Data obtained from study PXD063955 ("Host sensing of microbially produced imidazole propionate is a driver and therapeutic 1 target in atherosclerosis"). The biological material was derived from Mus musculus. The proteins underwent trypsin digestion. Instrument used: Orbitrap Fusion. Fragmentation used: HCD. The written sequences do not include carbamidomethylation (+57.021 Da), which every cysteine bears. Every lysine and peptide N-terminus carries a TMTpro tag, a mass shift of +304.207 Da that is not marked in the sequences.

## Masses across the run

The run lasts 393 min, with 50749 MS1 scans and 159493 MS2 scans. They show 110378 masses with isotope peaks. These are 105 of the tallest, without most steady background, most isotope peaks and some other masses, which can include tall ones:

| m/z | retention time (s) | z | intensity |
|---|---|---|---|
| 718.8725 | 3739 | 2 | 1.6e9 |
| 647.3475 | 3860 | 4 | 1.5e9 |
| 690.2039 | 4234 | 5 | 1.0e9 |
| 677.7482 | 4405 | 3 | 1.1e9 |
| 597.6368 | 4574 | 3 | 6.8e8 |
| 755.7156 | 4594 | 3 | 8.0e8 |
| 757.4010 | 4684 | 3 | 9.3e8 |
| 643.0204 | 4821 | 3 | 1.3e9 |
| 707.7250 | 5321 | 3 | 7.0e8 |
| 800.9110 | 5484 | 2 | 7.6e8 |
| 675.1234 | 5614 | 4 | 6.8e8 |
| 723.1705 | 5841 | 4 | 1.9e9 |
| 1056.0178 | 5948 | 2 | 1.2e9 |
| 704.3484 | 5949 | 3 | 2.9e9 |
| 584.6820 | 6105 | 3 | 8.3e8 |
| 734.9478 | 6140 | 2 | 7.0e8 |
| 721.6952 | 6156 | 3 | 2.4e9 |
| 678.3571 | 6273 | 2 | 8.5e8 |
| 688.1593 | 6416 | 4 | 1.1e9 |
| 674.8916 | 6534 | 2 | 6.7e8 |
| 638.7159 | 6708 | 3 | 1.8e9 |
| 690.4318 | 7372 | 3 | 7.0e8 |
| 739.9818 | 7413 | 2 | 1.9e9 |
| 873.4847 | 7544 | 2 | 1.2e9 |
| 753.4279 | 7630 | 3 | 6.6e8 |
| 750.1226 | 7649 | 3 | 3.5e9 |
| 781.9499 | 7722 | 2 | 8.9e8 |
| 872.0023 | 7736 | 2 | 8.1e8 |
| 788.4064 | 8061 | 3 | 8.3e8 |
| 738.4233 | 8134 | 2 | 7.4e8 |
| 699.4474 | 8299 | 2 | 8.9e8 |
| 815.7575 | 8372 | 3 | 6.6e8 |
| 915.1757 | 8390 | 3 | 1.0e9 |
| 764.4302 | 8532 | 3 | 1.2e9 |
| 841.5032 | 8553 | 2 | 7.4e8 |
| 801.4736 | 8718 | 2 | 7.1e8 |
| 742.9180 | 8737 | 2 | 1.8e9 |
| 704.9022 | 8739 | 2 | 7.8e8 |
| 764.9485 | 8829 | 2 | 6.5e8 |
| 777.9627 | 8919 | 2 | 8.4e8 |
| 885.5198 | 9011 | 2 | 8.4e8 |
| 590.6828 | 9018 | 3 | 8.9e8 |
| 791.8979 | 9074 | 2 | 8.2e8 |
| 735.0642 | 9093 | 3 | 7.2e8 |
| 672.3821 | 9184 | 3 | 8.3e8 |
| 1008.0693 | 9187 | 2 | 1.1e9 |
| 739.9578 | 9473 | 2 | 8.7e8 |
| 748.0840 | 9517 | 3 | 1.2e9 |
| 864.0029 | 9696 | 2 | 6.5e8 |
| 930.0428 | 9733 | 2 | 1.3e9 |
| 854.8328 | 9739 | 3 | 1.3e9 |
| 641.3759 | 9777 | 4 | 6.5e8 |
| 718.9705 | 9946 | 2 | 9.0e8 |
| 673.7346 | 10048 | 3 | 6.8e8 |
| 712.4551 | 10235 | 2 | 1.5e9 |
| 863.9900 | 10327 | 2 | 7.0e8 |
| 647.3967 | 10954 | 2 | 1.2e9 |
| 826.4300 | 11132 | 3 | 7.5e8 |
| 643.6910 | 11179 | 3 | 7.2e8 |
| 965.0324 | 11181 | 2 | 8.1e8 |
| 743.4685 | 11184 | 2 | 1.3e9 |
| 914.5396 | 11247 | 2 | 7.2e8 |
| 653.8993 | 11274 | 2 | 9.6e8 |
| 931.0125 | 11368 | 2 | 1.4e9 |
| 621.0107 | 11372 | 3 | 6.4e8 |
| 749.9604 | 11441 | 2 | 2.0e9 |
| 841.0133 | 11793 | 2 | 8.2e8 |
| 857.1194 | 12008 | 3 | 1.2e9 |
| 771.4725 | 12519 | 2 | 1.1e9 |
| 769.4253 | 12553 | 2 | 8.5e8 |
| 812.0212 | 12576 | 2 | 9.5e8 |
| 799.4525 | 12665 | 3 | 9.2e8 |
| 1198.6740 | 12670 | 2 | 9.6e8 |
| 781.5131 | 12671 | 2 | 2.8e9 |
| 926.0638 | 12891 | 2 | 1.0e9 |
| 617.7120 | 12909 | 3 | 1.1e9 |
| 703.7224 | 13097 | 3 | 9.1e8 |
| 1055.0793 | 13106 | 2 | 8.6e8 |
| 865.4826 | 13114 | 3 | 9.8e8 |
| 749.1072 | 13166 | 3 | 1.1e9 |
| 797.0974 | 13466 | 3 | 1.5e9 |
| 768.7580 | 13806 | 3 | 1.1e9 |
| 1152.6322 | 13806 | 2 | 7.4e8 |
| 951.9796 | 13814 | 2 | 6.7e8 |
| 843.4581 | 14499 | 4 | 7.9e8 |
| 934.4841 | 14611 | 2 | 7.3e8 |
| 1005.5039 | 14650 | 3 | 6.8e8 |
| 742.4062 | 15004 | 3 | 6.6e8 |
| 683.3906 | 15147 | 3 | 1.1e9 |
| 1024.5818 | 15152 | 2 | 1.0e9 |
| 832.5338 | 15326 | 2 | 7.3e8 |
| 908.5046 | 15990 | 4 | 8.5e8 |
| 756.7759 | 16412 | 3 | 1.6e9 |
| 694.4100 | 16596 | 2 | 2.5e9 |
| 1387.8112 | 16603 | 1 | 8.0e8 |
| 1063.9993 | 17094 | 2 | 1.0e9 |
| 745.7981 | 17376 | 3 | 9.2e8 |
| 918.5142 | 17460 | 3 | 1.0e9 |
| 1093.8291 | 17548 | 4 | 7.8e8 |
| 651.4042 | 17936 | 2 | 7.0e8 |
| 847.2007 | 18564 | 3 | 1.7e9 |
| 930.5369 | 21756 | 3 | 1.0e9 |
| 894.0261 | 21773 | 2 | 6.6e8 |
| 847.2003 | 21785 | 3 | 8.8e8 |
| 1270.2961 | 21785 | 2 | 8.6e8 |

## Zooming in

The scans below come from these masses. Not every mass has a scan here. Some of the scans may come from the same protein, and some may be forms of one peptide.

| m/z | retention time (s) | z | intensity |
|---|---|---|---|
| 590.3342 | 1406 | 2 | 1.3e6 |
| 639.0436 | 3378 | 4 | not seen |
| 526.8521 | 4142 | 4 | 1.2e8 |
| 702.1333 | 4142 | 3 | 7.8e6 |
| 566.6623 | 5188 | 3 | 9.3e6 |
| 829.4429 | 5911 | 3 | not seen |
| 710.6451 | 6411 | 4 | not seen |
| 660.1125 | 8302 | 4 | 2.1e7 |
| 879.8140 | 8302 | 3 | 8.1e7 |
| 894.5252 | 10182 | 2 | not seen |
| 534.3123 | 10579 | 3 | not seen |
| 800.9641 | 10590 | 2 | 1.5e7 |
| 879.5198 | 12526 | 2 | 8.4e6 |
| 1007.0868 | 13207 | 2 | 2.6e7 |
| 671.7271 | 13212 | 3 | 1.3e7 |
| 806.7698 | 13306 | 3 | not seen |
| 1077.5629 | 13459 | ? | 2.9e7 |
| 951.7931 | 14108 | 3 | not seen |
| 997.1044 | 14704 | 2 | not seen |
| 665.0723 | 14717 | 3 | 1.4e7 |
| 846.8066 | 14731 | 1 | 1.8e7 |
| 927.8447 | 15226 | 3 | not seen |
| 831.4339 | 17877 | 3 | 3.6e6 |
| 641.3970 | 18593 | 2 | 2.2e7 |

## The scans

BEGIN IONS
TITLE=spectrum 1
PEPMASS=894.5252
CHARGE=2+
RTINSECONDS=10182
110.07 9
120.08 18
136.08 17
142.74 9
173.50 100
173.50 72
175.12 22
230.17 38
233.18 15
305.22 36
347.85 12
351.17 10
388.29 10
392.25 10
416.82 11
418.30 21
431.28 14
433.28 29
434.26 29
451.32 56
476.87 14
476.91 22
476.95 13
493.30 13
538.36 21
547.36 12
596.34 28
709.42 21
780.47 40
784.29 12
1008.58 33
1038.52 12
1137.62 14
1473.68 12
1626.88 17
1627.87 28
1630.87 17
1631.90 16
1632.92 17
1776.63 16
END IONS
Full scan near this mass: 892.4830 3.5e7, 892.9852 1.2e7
Call: QYLAIDEISK, probability 0.99
Source protein: Inositol 1,4,5-trisphosphate-gated calcium channel ITPR3 (Itpr3, P70227)
Peak labels: {"136.08": "imm Y", "305.22": "whole tag", "433.28": "b1", "451.32": "y1", "538.36": "y2", "596.34": "b2", "709.42": "b3", "780.47": "b4", "1008.58": "b6", "1137.62": "b7"}

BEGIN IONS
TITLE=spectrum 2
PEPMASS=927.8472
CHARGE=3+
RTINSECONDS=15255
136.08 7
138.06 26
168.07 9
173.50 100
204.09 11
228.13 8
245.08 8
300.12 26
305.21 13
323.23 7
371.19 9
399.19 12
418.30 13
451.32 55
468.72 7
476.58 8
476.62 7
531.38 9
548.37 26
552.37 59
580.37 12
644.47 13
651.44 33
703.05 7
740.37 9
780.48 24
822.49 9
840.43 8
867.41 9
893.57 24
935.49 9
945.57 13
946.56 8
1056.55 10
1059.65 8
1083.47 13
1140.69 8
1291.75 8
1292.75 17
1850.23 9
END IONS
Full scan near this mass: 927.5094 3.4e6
Call: none found

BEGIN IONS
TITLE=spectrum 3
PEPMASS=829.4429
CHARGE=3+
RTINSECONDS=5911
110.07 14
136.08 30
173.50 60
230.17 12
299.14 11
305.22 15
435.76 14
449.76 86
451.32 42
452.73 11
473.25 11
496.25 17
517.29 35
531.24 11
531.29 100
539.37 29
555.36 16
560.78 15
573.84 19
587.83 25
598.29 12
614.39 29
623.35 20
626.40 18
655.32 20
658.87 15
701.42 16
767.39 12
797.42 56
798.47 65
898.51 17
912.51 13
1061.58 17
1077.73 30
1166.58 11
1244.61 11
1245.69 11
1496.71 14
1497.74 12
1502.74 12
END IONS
Call: HLATGNYLAAEENPSYK, probability 0.99
Source protein: Inositol 1,4,5-trisphosphate-gated calcium channel ITPR3 (Itpr3, P70227)
Peak labels: {"110.07": "imm H", "136.08": "imm Y", "299.14": "NPS internal", "305.22": "whole tag", "449.76": "b6++", "451.32": "y1", "531.29": "b7++", "555.36": "b2", "587.83": "b8++", "614.39": "y2", "623.35": "b9++", "626.40": "b3", "658.87": "b10++", "701.42": "y3", "798.47": "y4", "898.51": "b6", "912.51": "y5", "1061.58": "b7", "1245.69": "b9"}

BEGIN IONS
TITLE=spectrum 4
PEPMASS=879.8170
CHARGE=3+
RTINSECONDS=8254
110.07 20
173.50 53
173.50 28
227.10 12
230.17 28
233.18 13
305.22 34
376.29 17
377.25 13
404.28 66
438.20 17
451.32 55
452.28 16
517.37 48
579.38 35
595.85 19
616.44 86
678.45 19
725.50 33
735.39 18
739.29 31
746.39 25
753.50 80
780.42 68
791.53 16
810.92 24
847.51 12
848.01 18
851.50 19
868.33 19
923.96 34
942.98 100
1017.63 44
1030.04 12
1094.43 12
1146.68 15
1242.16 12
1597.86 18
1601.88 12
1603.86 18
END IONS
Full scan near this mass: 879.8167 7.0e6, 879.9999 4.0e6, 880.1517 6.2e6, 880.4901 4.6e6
Call: VLVHPPQDGEDEPELVQK, probability 0.99
Source protein: ATP-dependent Clp protease proteolytic subunit, mitochondrial (Clpp, O88696)
Peak labels: {"110.07": "imm H", "227.10": "EP internal", "305.22": "whole tag", "376.29": "a1", "377.25": "b4++", "404.28": "b1", "438.20": "PPQD internal", "451.32": "y1", "452.28": "y5-NH3++", "517.37": "b2", "579.38": "y2", "595.85": "b8++", "616.44": "b3", "678.45": "y3", "725.50": "a4", "746.39": "b11++", "753.50": "b4", "791.53": "y4", "810.92": "b12++", "923.96": "b14++", "942.98": "y14++", "1017.63": "y6", "1030.04": "b16++", "1146.68": "y7"}

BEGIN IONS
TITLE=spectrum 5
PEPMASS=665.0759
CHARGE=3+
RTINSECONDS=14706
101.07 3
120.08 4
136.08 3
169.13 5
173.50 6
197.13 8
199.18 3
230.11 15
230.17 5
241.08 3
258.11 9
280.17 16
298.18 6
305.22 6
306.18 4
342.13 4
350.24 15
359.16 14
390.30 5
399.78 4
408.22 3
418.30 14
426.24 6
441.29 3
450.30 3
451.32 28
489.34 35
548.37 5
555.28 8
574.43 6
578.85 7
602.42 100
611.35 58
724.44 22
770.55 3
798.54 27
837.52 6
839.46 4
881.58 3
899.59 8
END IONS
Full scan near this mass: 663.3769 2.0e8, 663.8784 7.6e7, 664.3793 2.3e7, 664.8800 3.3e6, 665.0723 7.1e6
Call: IAIPVTQELICK, probability 0.90
Source protein: Inositol 1,4,5-trisphosphate-gated calcium channel ITPR3 (Itpr3, P70227)
Peak labels: {"101.07": "imm Q", "169.13": "PV-CO internal", "197.13": "PV internal", "230.11": "TQ internal", "258.11": "QE internal", "280.17": "PVT-H2O internal", "298.18": "PVT internal", "305.22": "whole tag", "306.18": "y2++", "359.16": "TQE internal", "390.30": "a1", "418.30": "b1", "426.24": "PVTQ internal", "451.32": "y1", "489.34": "b2", "555.28": "PVTQE internal", "574.43": "a3", "602.42": "b3", "611.35": "y2", "724.44": "y3", "770.55": "a5", "798.54": "b5", "837.52": "y4", "881.58": "b6-H2O", "899.59": "b6"}

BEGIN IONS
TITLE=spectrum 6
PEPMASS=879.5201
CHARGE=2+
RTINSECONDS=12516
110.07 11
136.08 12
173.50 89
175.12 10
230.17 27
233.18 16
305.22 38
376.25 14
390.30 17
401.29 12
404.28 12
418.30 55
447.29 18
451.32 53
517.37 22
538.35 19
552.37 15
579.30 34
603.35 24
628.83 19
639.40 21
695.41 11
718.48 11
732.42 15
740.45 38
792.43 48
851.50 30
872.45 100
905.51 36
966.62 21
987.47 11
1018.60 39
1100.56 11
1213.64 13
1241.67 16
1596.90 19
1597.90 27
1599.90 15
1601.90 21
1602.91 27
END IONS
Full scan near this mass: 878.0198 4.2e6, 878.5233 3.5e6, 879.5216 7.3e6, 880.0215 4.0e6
Call: LVCDLITSTK, probability 0.99
Source protein: Inositol 1,4,5-trisphosphate-gated calcium channel ITPR3 (Itpr3, P70227)
Peak labels: {"305.22": "whole tag", "390.30": "a1", "418.30": "b1", "451.32": "y1", "517.37": "b2", "552.37": "y2", "639.40": "y3", "740.45": "y4", "792.43": "b4", "905.51": "b5", "966.62": "y6", "1018.60": "b6", "1241.67": "y8"}

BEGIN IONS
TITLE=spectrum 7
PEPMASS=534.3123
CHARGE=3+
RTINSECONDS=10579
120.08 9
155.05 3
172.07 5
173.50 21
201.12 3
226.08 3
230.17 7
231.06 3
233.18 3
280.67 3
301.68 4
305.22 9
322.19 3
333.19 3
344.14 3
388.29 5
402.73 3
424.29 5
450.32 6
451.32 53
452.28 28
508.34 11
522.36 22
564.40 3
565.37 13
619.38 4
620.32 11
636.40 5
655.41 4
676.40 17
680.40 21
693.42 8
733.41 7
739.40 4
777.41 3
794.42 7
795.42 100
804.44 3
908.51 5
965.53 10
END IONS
Call: FLDDLGNAK, probability 0.99
Source protein: BAG family molecular chaperone regulator 2 (Bag2, Q91YN9)
Peak labels: {"120.08": "imm F", "172.07": "GN internal", "231.06": "DD internal", "305.22": "whole tag", "344.14": "LDD internal", "424.29": "a1", "451.32": "y1", "452.28": "b1", "522.36": "y2", "565.37": "b2", "619.38": "y3-NH3", "636.40": "y3", "676.40": "y4-NH3", "680.40": "b3", "693.42": "y4", "777.41": "b4-H2O", "795.42": "b4", "908.51": "b5", "965.53": "b6"}

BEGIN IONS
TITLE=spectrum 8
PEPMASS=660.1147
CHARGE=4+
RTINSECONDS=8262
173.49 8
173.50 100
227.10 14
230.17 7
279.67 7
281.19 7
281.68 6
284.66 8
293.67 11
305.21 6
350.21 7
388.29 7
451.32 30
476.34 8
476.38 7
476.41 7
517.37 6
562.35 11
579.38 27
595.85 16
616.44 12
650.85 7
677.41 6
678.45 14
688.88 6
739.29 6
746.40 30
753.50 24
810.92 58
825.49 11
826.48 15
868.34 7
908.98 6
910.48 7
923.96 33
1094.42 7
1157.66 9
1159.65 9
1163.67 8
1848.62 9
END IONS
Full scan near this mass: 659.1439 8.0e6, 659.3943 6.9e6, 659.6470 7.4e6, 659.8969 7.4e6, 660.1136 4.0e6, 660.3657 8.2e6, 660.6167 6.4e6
The same neutral mass as scan 4, in a different charge state and at about the same time. The peaks in common include scan 4's b4, b8++, b11++, b12++, b14++, y1, y2 and y3.
Call: VLVHPPQDGEDEPELVQK, probability 0.99
Source protein: ATP-dependent Clp protease proteolytic subunit, mitochondrial (Clpp, O88696)
Peak labels: {"227.10": "EP internal", "281.68": "y2-NH3++", "305.21": "whole tag", "451.32": "y1", "517.37": "b2", "562.35": "y2-NH3", "579.38": "y2", "595.85": "b8++", "616.44": "b3", "678.45": "y3", "688.88": "b10++", "746.40": "b11++", "753.50": "b4", "810.92": "b12++", "923.96": "b14++"}

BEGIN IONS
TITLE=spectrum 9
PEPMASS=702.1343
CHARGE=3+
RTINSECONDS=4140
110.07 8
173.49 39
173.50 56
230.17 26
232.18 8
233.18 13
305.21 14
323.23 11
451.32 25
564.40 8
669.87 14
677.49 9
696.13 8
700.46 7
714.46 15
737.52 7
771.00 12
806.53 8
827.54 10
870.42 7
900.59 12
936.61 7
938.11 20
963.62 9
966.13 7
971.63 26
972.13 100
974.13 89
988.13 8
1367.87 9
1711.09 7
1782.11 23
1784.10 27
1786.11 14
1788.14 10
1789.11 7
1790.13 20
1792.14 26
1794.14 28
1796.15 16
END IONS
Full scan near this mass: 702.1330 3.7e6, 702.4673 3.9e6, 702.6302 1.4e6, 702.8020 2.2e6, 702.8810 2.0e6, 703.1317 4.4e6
Call: KKEEILK, probability 0.60; KKEELLK, probability 0.15; KKEEIIK, probability 0.15
Mass alone cannot separate the I and L versions.
Source protein: Inositol 1,4,5-trisphosphate-gated calcium channel ITPR3 (Itpr3, P70227) (or a close relative)
Peak labels under the best match: {"305.21": "whole tag", "451.32": "y1", "564.40": "y2", "677.49": "y3", "696.13": "p-H2O+++", "714.46": "b4++", "737.52": "b1", "771.00": "b5++", "806.53": "y4", "827.54": "b6++", "1367.87": "y6"}

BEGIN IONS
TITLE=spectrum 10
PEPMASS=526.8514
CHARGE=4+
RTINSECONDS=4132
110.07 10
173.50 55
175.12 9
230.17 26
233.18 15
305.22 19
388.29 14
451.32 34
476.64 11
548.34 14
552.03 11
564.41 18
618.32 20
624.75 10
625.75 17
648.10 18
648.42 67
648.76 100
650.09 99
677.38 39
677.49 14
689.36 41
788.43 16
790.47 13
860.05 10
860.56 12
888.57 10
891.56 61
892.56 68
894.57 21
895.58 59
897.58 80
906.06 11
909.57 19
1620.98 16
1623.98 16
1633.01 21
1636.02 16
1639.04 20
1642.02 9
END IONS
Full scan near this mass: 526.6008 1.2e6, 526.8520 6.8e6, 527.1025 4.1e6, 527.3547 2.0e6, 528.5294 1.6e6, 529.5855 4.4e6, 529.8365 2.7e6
Call: KKEEILK, probability 0.60; KKEELLK, probability 0.15; KKEEIIK, probability 0.15
Mass alone cannot separate the I and L versions.
Source protein: Inositol 1,4,5-trisphosphate-gated calcium channel ITPR3 (Itpr3, P70227) (or a close relative)
Peak labels under the best match: {"305.22": "whole tag", "451.32": "y1", "476.64": "b4+++", "552.03": "b6+++", "564.41": "y2", "677.49": "y3"}

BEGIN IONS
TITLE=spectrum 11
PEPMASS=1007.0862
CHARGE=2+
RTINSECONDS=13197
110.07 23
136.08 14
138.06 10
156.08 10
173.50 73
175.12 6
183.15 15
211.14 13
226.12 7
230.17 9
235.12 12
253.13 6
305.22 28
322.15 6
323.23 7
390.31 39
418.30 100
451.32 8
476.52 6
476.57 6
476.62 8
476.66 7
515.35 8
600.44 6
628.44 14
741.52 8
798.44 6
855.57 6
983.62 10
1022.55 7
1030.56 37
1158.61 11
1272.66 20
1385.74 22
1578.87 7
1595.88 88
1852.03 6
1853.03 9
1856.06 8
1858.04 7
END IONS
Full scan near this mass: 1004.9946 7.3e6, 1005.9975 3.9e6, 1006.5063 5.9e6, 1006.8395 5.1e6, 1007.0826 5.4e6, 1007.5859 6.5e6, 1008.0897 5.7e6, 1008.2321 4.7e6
Call: LPILNQPTSEIVASAR, probability 0.90
Source protein: Perilipin-2 (Plin2, P43883)
Peak labels: {"175.12": "y1", "183.15": "PI-CO internal", "211.14": "PI internal", "226.12": "QP internal", "305.22": "whole tag", "390.31": "a1", "418.30": "b1", "515.35": "b2", "600.44": "a3", "628.44": "b3", "741.52": "b4", "798.44": "y15++", "855.57": "b5", "983.62": "b6", "1030.56": "y10", "1158.61": "y11", "1272.66": "y12", "1385.74": "y13", "1595.88": "y15"}

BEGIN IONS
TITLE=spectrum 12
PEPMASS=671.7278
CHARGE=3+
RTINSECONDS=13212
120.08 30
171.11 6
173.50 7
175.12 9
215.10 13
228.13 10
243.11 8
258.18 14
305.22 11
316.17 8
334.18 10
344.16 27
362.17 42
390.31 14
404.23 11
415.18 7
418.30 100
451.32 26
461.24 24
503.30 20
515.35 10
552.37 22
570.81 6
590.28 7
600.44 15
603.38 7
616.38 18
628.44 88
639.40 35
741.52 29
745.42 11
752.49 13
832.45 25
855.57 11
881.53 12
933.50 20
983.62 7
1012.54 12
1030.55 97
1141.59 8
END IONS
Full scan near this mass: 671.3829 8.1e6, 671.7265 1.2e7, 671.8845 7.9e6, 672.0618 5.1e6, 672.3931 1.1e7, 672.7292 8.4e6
Same neutral mass as scan 11, at another charge and at about the same time. Shared peaks include scan 11's b1, b2, b3, b4, b5, b6, y1 and y10.
Call: LPILNQPTSEIVASAR, probability 0.99
Source protein: Perilipin-2 (Plin2, P43883)
Peak labels: {"171.11": "VA internal", "175.12": "y1", "228.13": "LN internal", "243.11": "NQ internal", "305.22": "whole tag", "316.17": "y3-NH3", "390.31": "a1", "404.23": "y4", "415.18": "PTSE internal", "418.30": "b1", "503.30": "y5", "515.35": "b2", "570.81": "y11-H2O++", "600.44": "a3", "616.38": "y6", "628.44": "b3", "741.52": "b4", "745.42": "y7", "832.45": "y8", "855.57": "b5", "933.50": "y9", "983.62": "b6", "1012.54": "y10-H2O", "1030.55": "y10", "1141.59": "y11-NH3"}

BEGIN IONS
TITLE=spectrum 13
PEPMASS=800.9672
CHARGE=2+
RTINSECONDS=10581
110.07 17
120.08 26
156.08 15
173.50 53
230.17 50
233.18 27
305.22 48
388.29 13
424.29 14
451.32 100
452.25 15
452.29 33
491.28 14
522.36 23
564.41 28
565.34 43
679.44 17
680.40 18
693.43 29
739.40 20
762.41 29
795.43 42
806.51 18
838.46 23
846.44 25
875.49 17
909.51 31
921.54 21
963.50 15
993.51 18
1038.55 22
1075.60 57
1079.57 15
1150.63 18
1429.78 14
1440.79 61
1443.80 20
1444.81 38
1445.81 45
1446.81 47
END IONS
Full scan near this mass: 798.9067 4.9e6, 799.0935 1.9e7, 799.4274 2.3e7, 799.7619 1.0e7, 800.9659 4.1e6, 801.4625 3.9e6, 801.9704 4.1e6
The same neutral mass as scan 7, in a different charge state and at about the same time. Recurring here: that scan's b1, b3, b4, y1, y2 and y4.
Call: FLDDLGNAK, probability 0.99
Source protein: BAG family molecular chaperone regulator 2 (Bag2, Q91YN9)
Peak labels: {"120.08": "imm F", "305.22": "whole tag", "424.29": "a1", "451.32": "y1", "452.29": "b1", "522.36": "y2", "680.40": "b3", "693.43": "y4", "795.43": "b4", "806.51": "y5", "921.54": "y6", "1079.57": "b7"}

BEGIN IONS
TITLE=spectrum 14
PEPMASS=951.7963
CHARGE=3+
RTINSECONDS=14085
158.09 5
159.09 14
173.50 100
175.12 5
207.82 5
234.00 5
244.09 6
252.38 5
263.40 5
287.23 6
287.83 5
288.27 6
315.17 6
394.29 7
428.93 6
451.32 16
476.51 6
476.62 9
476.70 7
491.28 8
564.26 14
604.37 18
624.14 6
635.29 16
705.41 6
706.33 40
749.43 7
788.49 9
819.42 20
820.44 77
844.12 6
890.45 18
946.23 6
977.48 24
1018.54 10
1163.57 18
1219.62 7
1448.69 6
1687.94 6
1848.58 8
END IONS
Call: GELTDPTGSGLDQDWSAIAATQCR, probability 0.99
Source protein: Inositol 1,4,5-trisphosphate-gated calcium channel ITPR3 (Itpr3, P70227)
Peak labels: {"158.09": "y1-NH3", "159.09": "imm W", "175.12": "y1", "244.09": "DQ internal", "315.17": "GSGL internal", "491.28": "b2", "564.26": "y4", "604.37": "b3", "635.29": "y5", "705.41": "b4", "706.33": "y6", "819.42": "y7", "820.44": "b5", "890.45": "y8", "977.48": "y9", "1018.54": "b7", "1163.57": "y10", "1219.62": "b10"}

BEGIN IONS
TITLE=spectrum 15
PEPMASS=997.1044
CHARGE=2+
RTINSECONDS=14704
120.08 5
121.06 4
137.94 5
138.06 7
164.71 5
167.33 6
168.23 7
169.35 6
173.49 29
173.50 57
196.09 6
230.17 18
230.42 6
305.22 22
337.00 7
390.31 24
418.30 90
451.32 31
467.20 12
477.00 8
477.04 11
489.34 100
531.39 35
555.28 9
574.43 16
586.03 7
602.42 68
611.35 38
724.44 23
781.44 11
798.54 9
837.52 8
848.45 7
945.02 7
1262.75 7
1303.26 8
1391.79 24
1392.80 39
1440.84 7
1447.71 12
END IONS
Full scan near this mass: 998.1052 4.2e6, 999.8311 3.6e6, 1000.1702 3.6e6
The same neutral mass as scan 5, at another charge and at about the same time. Recurring here: that scan's b1, b2, b3, b5, y1, y2, y3 and y4.
Call: IAIPVTQELICK, probability 0.99
Source protein: Inositol 1,4,5-trisphosphate-gated calcium channel ITPR3 (Itpr3, P70227)
Peak labels: {"305.22": "whole tag", "390.31": "a1", "418.30": "b1", "451.32": "y1", "489.34": "b2", "555.28": "PVTQE internal", "574.43": "a3", "602.42": "b3", "611.35": "y2", "724.44": "y3", "798.54": "b5", "837.52": "y4", "1391.79": "y9", "1392.80": "y9 isotope"}

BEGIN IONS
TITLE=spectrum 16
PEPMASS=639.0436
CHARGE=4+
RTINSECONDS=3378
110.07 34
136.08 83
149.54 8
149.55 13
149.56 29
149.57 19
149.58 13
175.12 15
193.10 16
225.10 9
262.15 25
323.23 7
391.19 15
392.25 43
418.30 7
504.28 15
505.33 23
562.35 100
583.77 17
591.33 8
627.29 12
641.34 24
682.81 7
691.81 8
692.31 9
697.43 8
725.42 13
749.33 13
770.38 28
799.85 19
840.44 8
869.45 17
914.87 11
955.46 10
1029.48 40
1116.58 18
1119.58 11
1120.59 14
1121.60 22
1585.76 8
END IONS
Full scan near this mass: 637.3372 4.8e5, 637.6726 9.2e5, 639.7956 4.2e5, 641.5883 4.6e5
Call: SIGYDDTDESHCVEHIESR, probability 0.99
Source protein: Perilipin-2 (Plin2, P43883)
Peak labels: {"110.07": "imm H", "136.08": "imm Y", "175.12": "y1", "225.10": "SH internal", "262.15": "y2", "391.19": "y3", "392.25": "b1", "504.28": "y4", "505.33": "b2", "562.35": "b3", "583.77": "y9++", "627.29": "y10++", "641.34": "y5", "682.81": "y11-H2O++", "691.81": "y11++", "692.31": "y11++ isotope", "697.43": "a4", "725.42": "b4", "749.33": "y12++", "770.38": "y6", "799.85": "y13++", "840.44": "b5", "869.45": "y7", "914.87": "y15++", "955.46": "b6", "1029.48": "y8"}

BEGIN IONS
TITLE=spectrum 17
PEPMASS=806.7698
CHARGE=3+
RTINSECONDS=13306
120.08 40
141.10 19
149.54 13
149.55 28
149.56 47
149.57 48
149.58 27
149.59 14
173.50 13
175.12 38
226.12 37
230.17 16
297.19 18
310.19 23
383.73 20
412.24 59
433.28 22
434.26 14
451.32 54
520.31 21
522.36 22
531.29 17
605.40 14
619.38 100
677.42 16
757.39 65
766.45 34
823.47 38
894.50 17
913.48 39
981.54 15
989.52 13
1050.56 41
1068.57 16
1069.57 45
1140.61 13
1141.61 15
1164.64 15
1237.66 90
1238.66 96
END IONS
Call: QSVFGASSLPAGVGVPEQLDR, probability 0.99
Source protein: Inositol 1,4,5-trisphosphate-gated calcium channel ITPR3 (Itpr3, P70227)
Peak labels: {"120.08": "imm F", "175.12": "y1", "226.12": "PAG internal", "433.28": "b1", "520.31": "b2", "531.29": "y4", "619.38": "b3", "757.39": "y6", "766.45": "b4", "823.47": "b5", "894.50": "b6", "913.48": "y8", "981.54": "b7", "1050.56": "b8-H2O", "1068.57": "b8", "1069.57": "y10", "1140.61": "y11", "1141.61": "y11 isotope", "1237.66": "y12", "1238.66": "y12 isotope"}

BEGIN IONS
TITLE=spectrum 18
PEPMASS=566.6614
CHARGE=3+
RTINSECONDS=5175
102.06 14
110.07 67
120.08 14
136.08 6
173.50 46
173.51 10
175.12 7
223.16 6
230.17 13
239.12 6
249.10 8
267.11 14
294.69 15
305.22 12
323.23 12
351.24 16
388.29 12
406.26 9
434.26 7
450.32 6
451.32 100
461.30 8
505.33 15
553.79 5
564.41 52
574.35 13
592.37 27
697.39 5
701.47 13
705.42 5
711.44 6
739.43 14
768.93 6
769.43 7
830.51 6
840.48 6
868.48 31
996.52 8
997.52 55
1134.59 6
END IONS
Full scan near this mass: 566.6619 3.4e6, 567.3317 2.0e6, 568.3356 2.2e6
Call: TVSFEEHIK, probability 0.99
Source protein: Inositol 1,4,5-trisphosphate-gated calcium channel ITPR3 (Itpr3, P70227) (or a close relative)
Peak labels: {"102.06": "imm E", "110.07": "imm H", "120.08": "imm F", "239.12": "EH-CO internal", "249.10": "EH-H2O internal", "267.11": "EH internal", "305.22": "whole tag", "351.24": "y3++", "406.26": "b1", "451.32": "y1", "505.33": "b2", "564.41": "y2", "574.35": "b3-H2O", "592.37": "b3", "701.47": "y3", "711.44": "a4", "739.43": "b4", "830.51": "y4", "840.48": "a5", "868.48": "b5", "997.52": "b6", "1134.59": "b7"}

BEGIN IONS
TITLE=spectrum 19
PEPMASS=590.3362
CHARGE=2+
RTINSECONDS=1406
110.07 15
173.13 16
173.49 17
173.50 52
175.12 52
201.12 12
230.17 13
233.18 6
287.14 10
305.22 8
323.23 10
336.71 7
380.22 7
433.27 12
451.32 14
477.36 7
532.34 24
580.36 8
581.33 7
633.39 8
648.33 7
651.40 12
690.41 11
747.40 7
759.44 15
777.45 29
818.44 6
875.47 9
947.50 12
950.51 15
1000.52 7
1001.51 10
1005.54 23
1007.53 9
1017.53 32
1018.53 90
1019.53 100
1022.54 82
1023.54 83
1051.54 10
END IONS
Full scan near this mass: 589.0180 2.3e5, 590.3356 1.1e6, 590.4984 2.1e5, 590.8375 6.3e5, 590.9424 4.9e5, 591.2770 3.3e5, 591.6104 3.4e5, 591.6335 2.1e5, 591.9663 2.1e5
Call: GAVTGSVER, probability 0.99
Source protein: Perilipin-2 (Plin2, P43883)
Peak labels: {"175.12": "y1", "287.14": "y2-NH3", "305.22": "whole tag", "433.27": "b2", "532.34": "b3", "581.33": "p-H2O++", "633.39": "b4", "648.33": "y6", "690.41": "b5", "747.40": "y7", "759.44": "b6-H2O", "777.45": "b6", "818.44": "y8"}

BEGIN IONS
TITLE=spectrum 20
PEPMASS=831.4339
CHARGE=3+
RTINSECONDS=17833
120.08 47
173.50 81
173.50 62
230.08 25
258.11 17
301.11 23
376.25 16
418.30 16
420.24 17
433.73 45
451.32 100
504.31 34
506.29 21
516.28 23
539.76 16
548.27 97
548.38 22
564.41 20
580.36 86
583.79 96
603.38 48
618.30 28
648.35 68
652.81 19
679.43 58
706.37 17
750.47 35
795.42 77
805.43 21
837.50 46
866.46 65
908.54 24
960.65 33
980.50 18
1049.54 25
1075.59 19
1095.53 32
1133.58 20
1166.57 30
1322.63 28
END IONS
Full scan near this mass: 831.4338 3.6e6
Call: DLDFANDASSMLASAVEK, probability 0.99
Source protein: Inositol 1,4,5-trisphosphate-gated calcium channel ITPR3 (Itpr3, P70227)
Peak labels: {"120.08": "imm F", "230.08": "ND internal", "301.11": "AND internal", "420.24": "b1", "451.32": "y1", "580.36": "y2", "648.35": "b3", "679.43": "y3", "750.47": "y4", "795.42": "b4", "837.50": "y5", "866.46": "b5", "908.54": "y6", "980.50": "b6", "1095.53": "b7", "1166.57": "b8", "1322.63": "b10-H2O"}

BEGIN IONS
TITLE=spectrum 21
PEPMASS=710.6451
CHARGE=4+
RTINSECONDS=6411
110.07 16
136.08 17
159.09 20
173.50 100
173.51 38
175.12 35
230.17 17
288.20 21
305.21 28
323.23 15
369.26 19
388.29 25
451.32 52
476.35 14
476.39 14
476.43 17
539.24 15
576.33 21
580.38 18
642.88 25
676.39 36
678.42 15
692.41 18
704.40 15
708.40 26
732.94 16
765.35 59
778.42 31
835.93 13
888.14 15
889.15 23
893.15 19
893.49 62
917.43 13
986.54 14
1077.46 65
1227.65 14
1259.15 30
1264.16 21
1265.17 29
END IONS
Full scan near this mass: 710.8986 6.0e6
Call: KVEGFDMVQKPSNYER, probability 0.90
Source protein: Perilipin-2 (Plin2, P43883)
Peak labels: {"136.08": "imm Y", "175.12": "y1", "305.21": "whole tag", "369.26": "b1++", "642.88": "b6++", "692.41": "b10+++", "708.40": "b7++", "765.35": "y6", "778.42": "y10++", "835.93": "y11++", "889.15": "b15+++"}

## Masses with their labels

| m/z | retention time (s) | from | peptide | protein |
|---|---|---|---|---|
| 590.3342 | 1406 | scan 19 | GAVTGSVER | Plin2 |
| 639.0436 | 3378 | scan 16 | SIGYDDTDESHCVEHIESR | Plin2 |
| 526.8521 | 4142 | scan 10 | KKEEILK (I or L uncertain) | Itpr3 (or a close relative) |
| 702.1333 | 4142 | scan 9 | KKEEILK (I or L uncertain) | Itpr3 (or a close relative) |
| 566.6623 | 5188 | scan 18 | TVSFEEHIK | Itpr3 (or a close relative) |
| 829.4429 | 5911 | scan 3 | HLATGNYLAAEENPSYK | Itpr3 |
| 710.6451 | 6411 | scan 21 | KVEGFDMVQKPSNYER | Plin2 |
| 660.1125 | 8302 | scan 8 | VLVHPPQDGEDEPELVQK | Clpp |
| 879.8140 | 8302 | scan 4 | VLVHPPQDGEDEPELVQK | Clpp |
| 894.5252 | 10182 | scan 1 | QYLAIDEISK | Itpr3 |
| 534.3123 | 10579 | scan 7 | FLDDLGNAK | Bag2 |
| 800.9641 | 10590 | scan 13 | FLDDLGNAK | Bag2 |
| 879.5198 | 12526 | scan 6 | LVCDLITSTK | Itpr3 |
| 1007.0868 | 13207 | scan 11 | LPILNQPTSEIVASAR | Plin2 |
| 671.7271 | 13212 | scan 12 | LPILNQPTSEIVASAR | Plin2 |
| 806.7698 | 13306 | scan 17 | QSVFGASSLPAGVGVPEQLDR | Itpr3 |
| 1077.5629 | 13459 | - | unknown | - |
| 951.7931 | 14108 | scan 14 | GELTDPTGSGLDQDWSAIAATQCR | Itpr3 |
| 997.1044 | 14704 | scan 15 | IAIPVTQELICK | Itpr3 |
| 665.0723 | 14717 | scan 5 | IAIPVTQELICK | Itpr3 |
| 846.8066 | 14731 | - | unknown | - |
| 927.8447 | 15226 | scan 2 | unknown | - |
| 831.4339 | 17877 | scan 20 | DLDFANDASSMLASAVEK | Itpr3 |
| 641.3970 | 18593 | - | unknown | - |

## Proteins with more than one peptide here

- Scans 1, 3, 5, 6, 9, 10, 14, 15, 17, 18 and 20: 9 peptides of Inositol 1,4,5-trisphosphate-gated calcium channel ITPR3 (Itpr3, P70227). These scans cover residues 308-324, 441-458, 643-654, 744-753, 933-953, 1704-1727, 1736-1745, 2528-2534 and 2551-2559 of its 2670 residues. 2 of the peptides could also come from a close relative.
- Scans 11, 12, 16, 19 and 21: 4 peptides of Perilipin-2 (Plin2, P43883). These scans cover residues 94-109, 143-151, 202-217 and 289-307 of its 425 residues.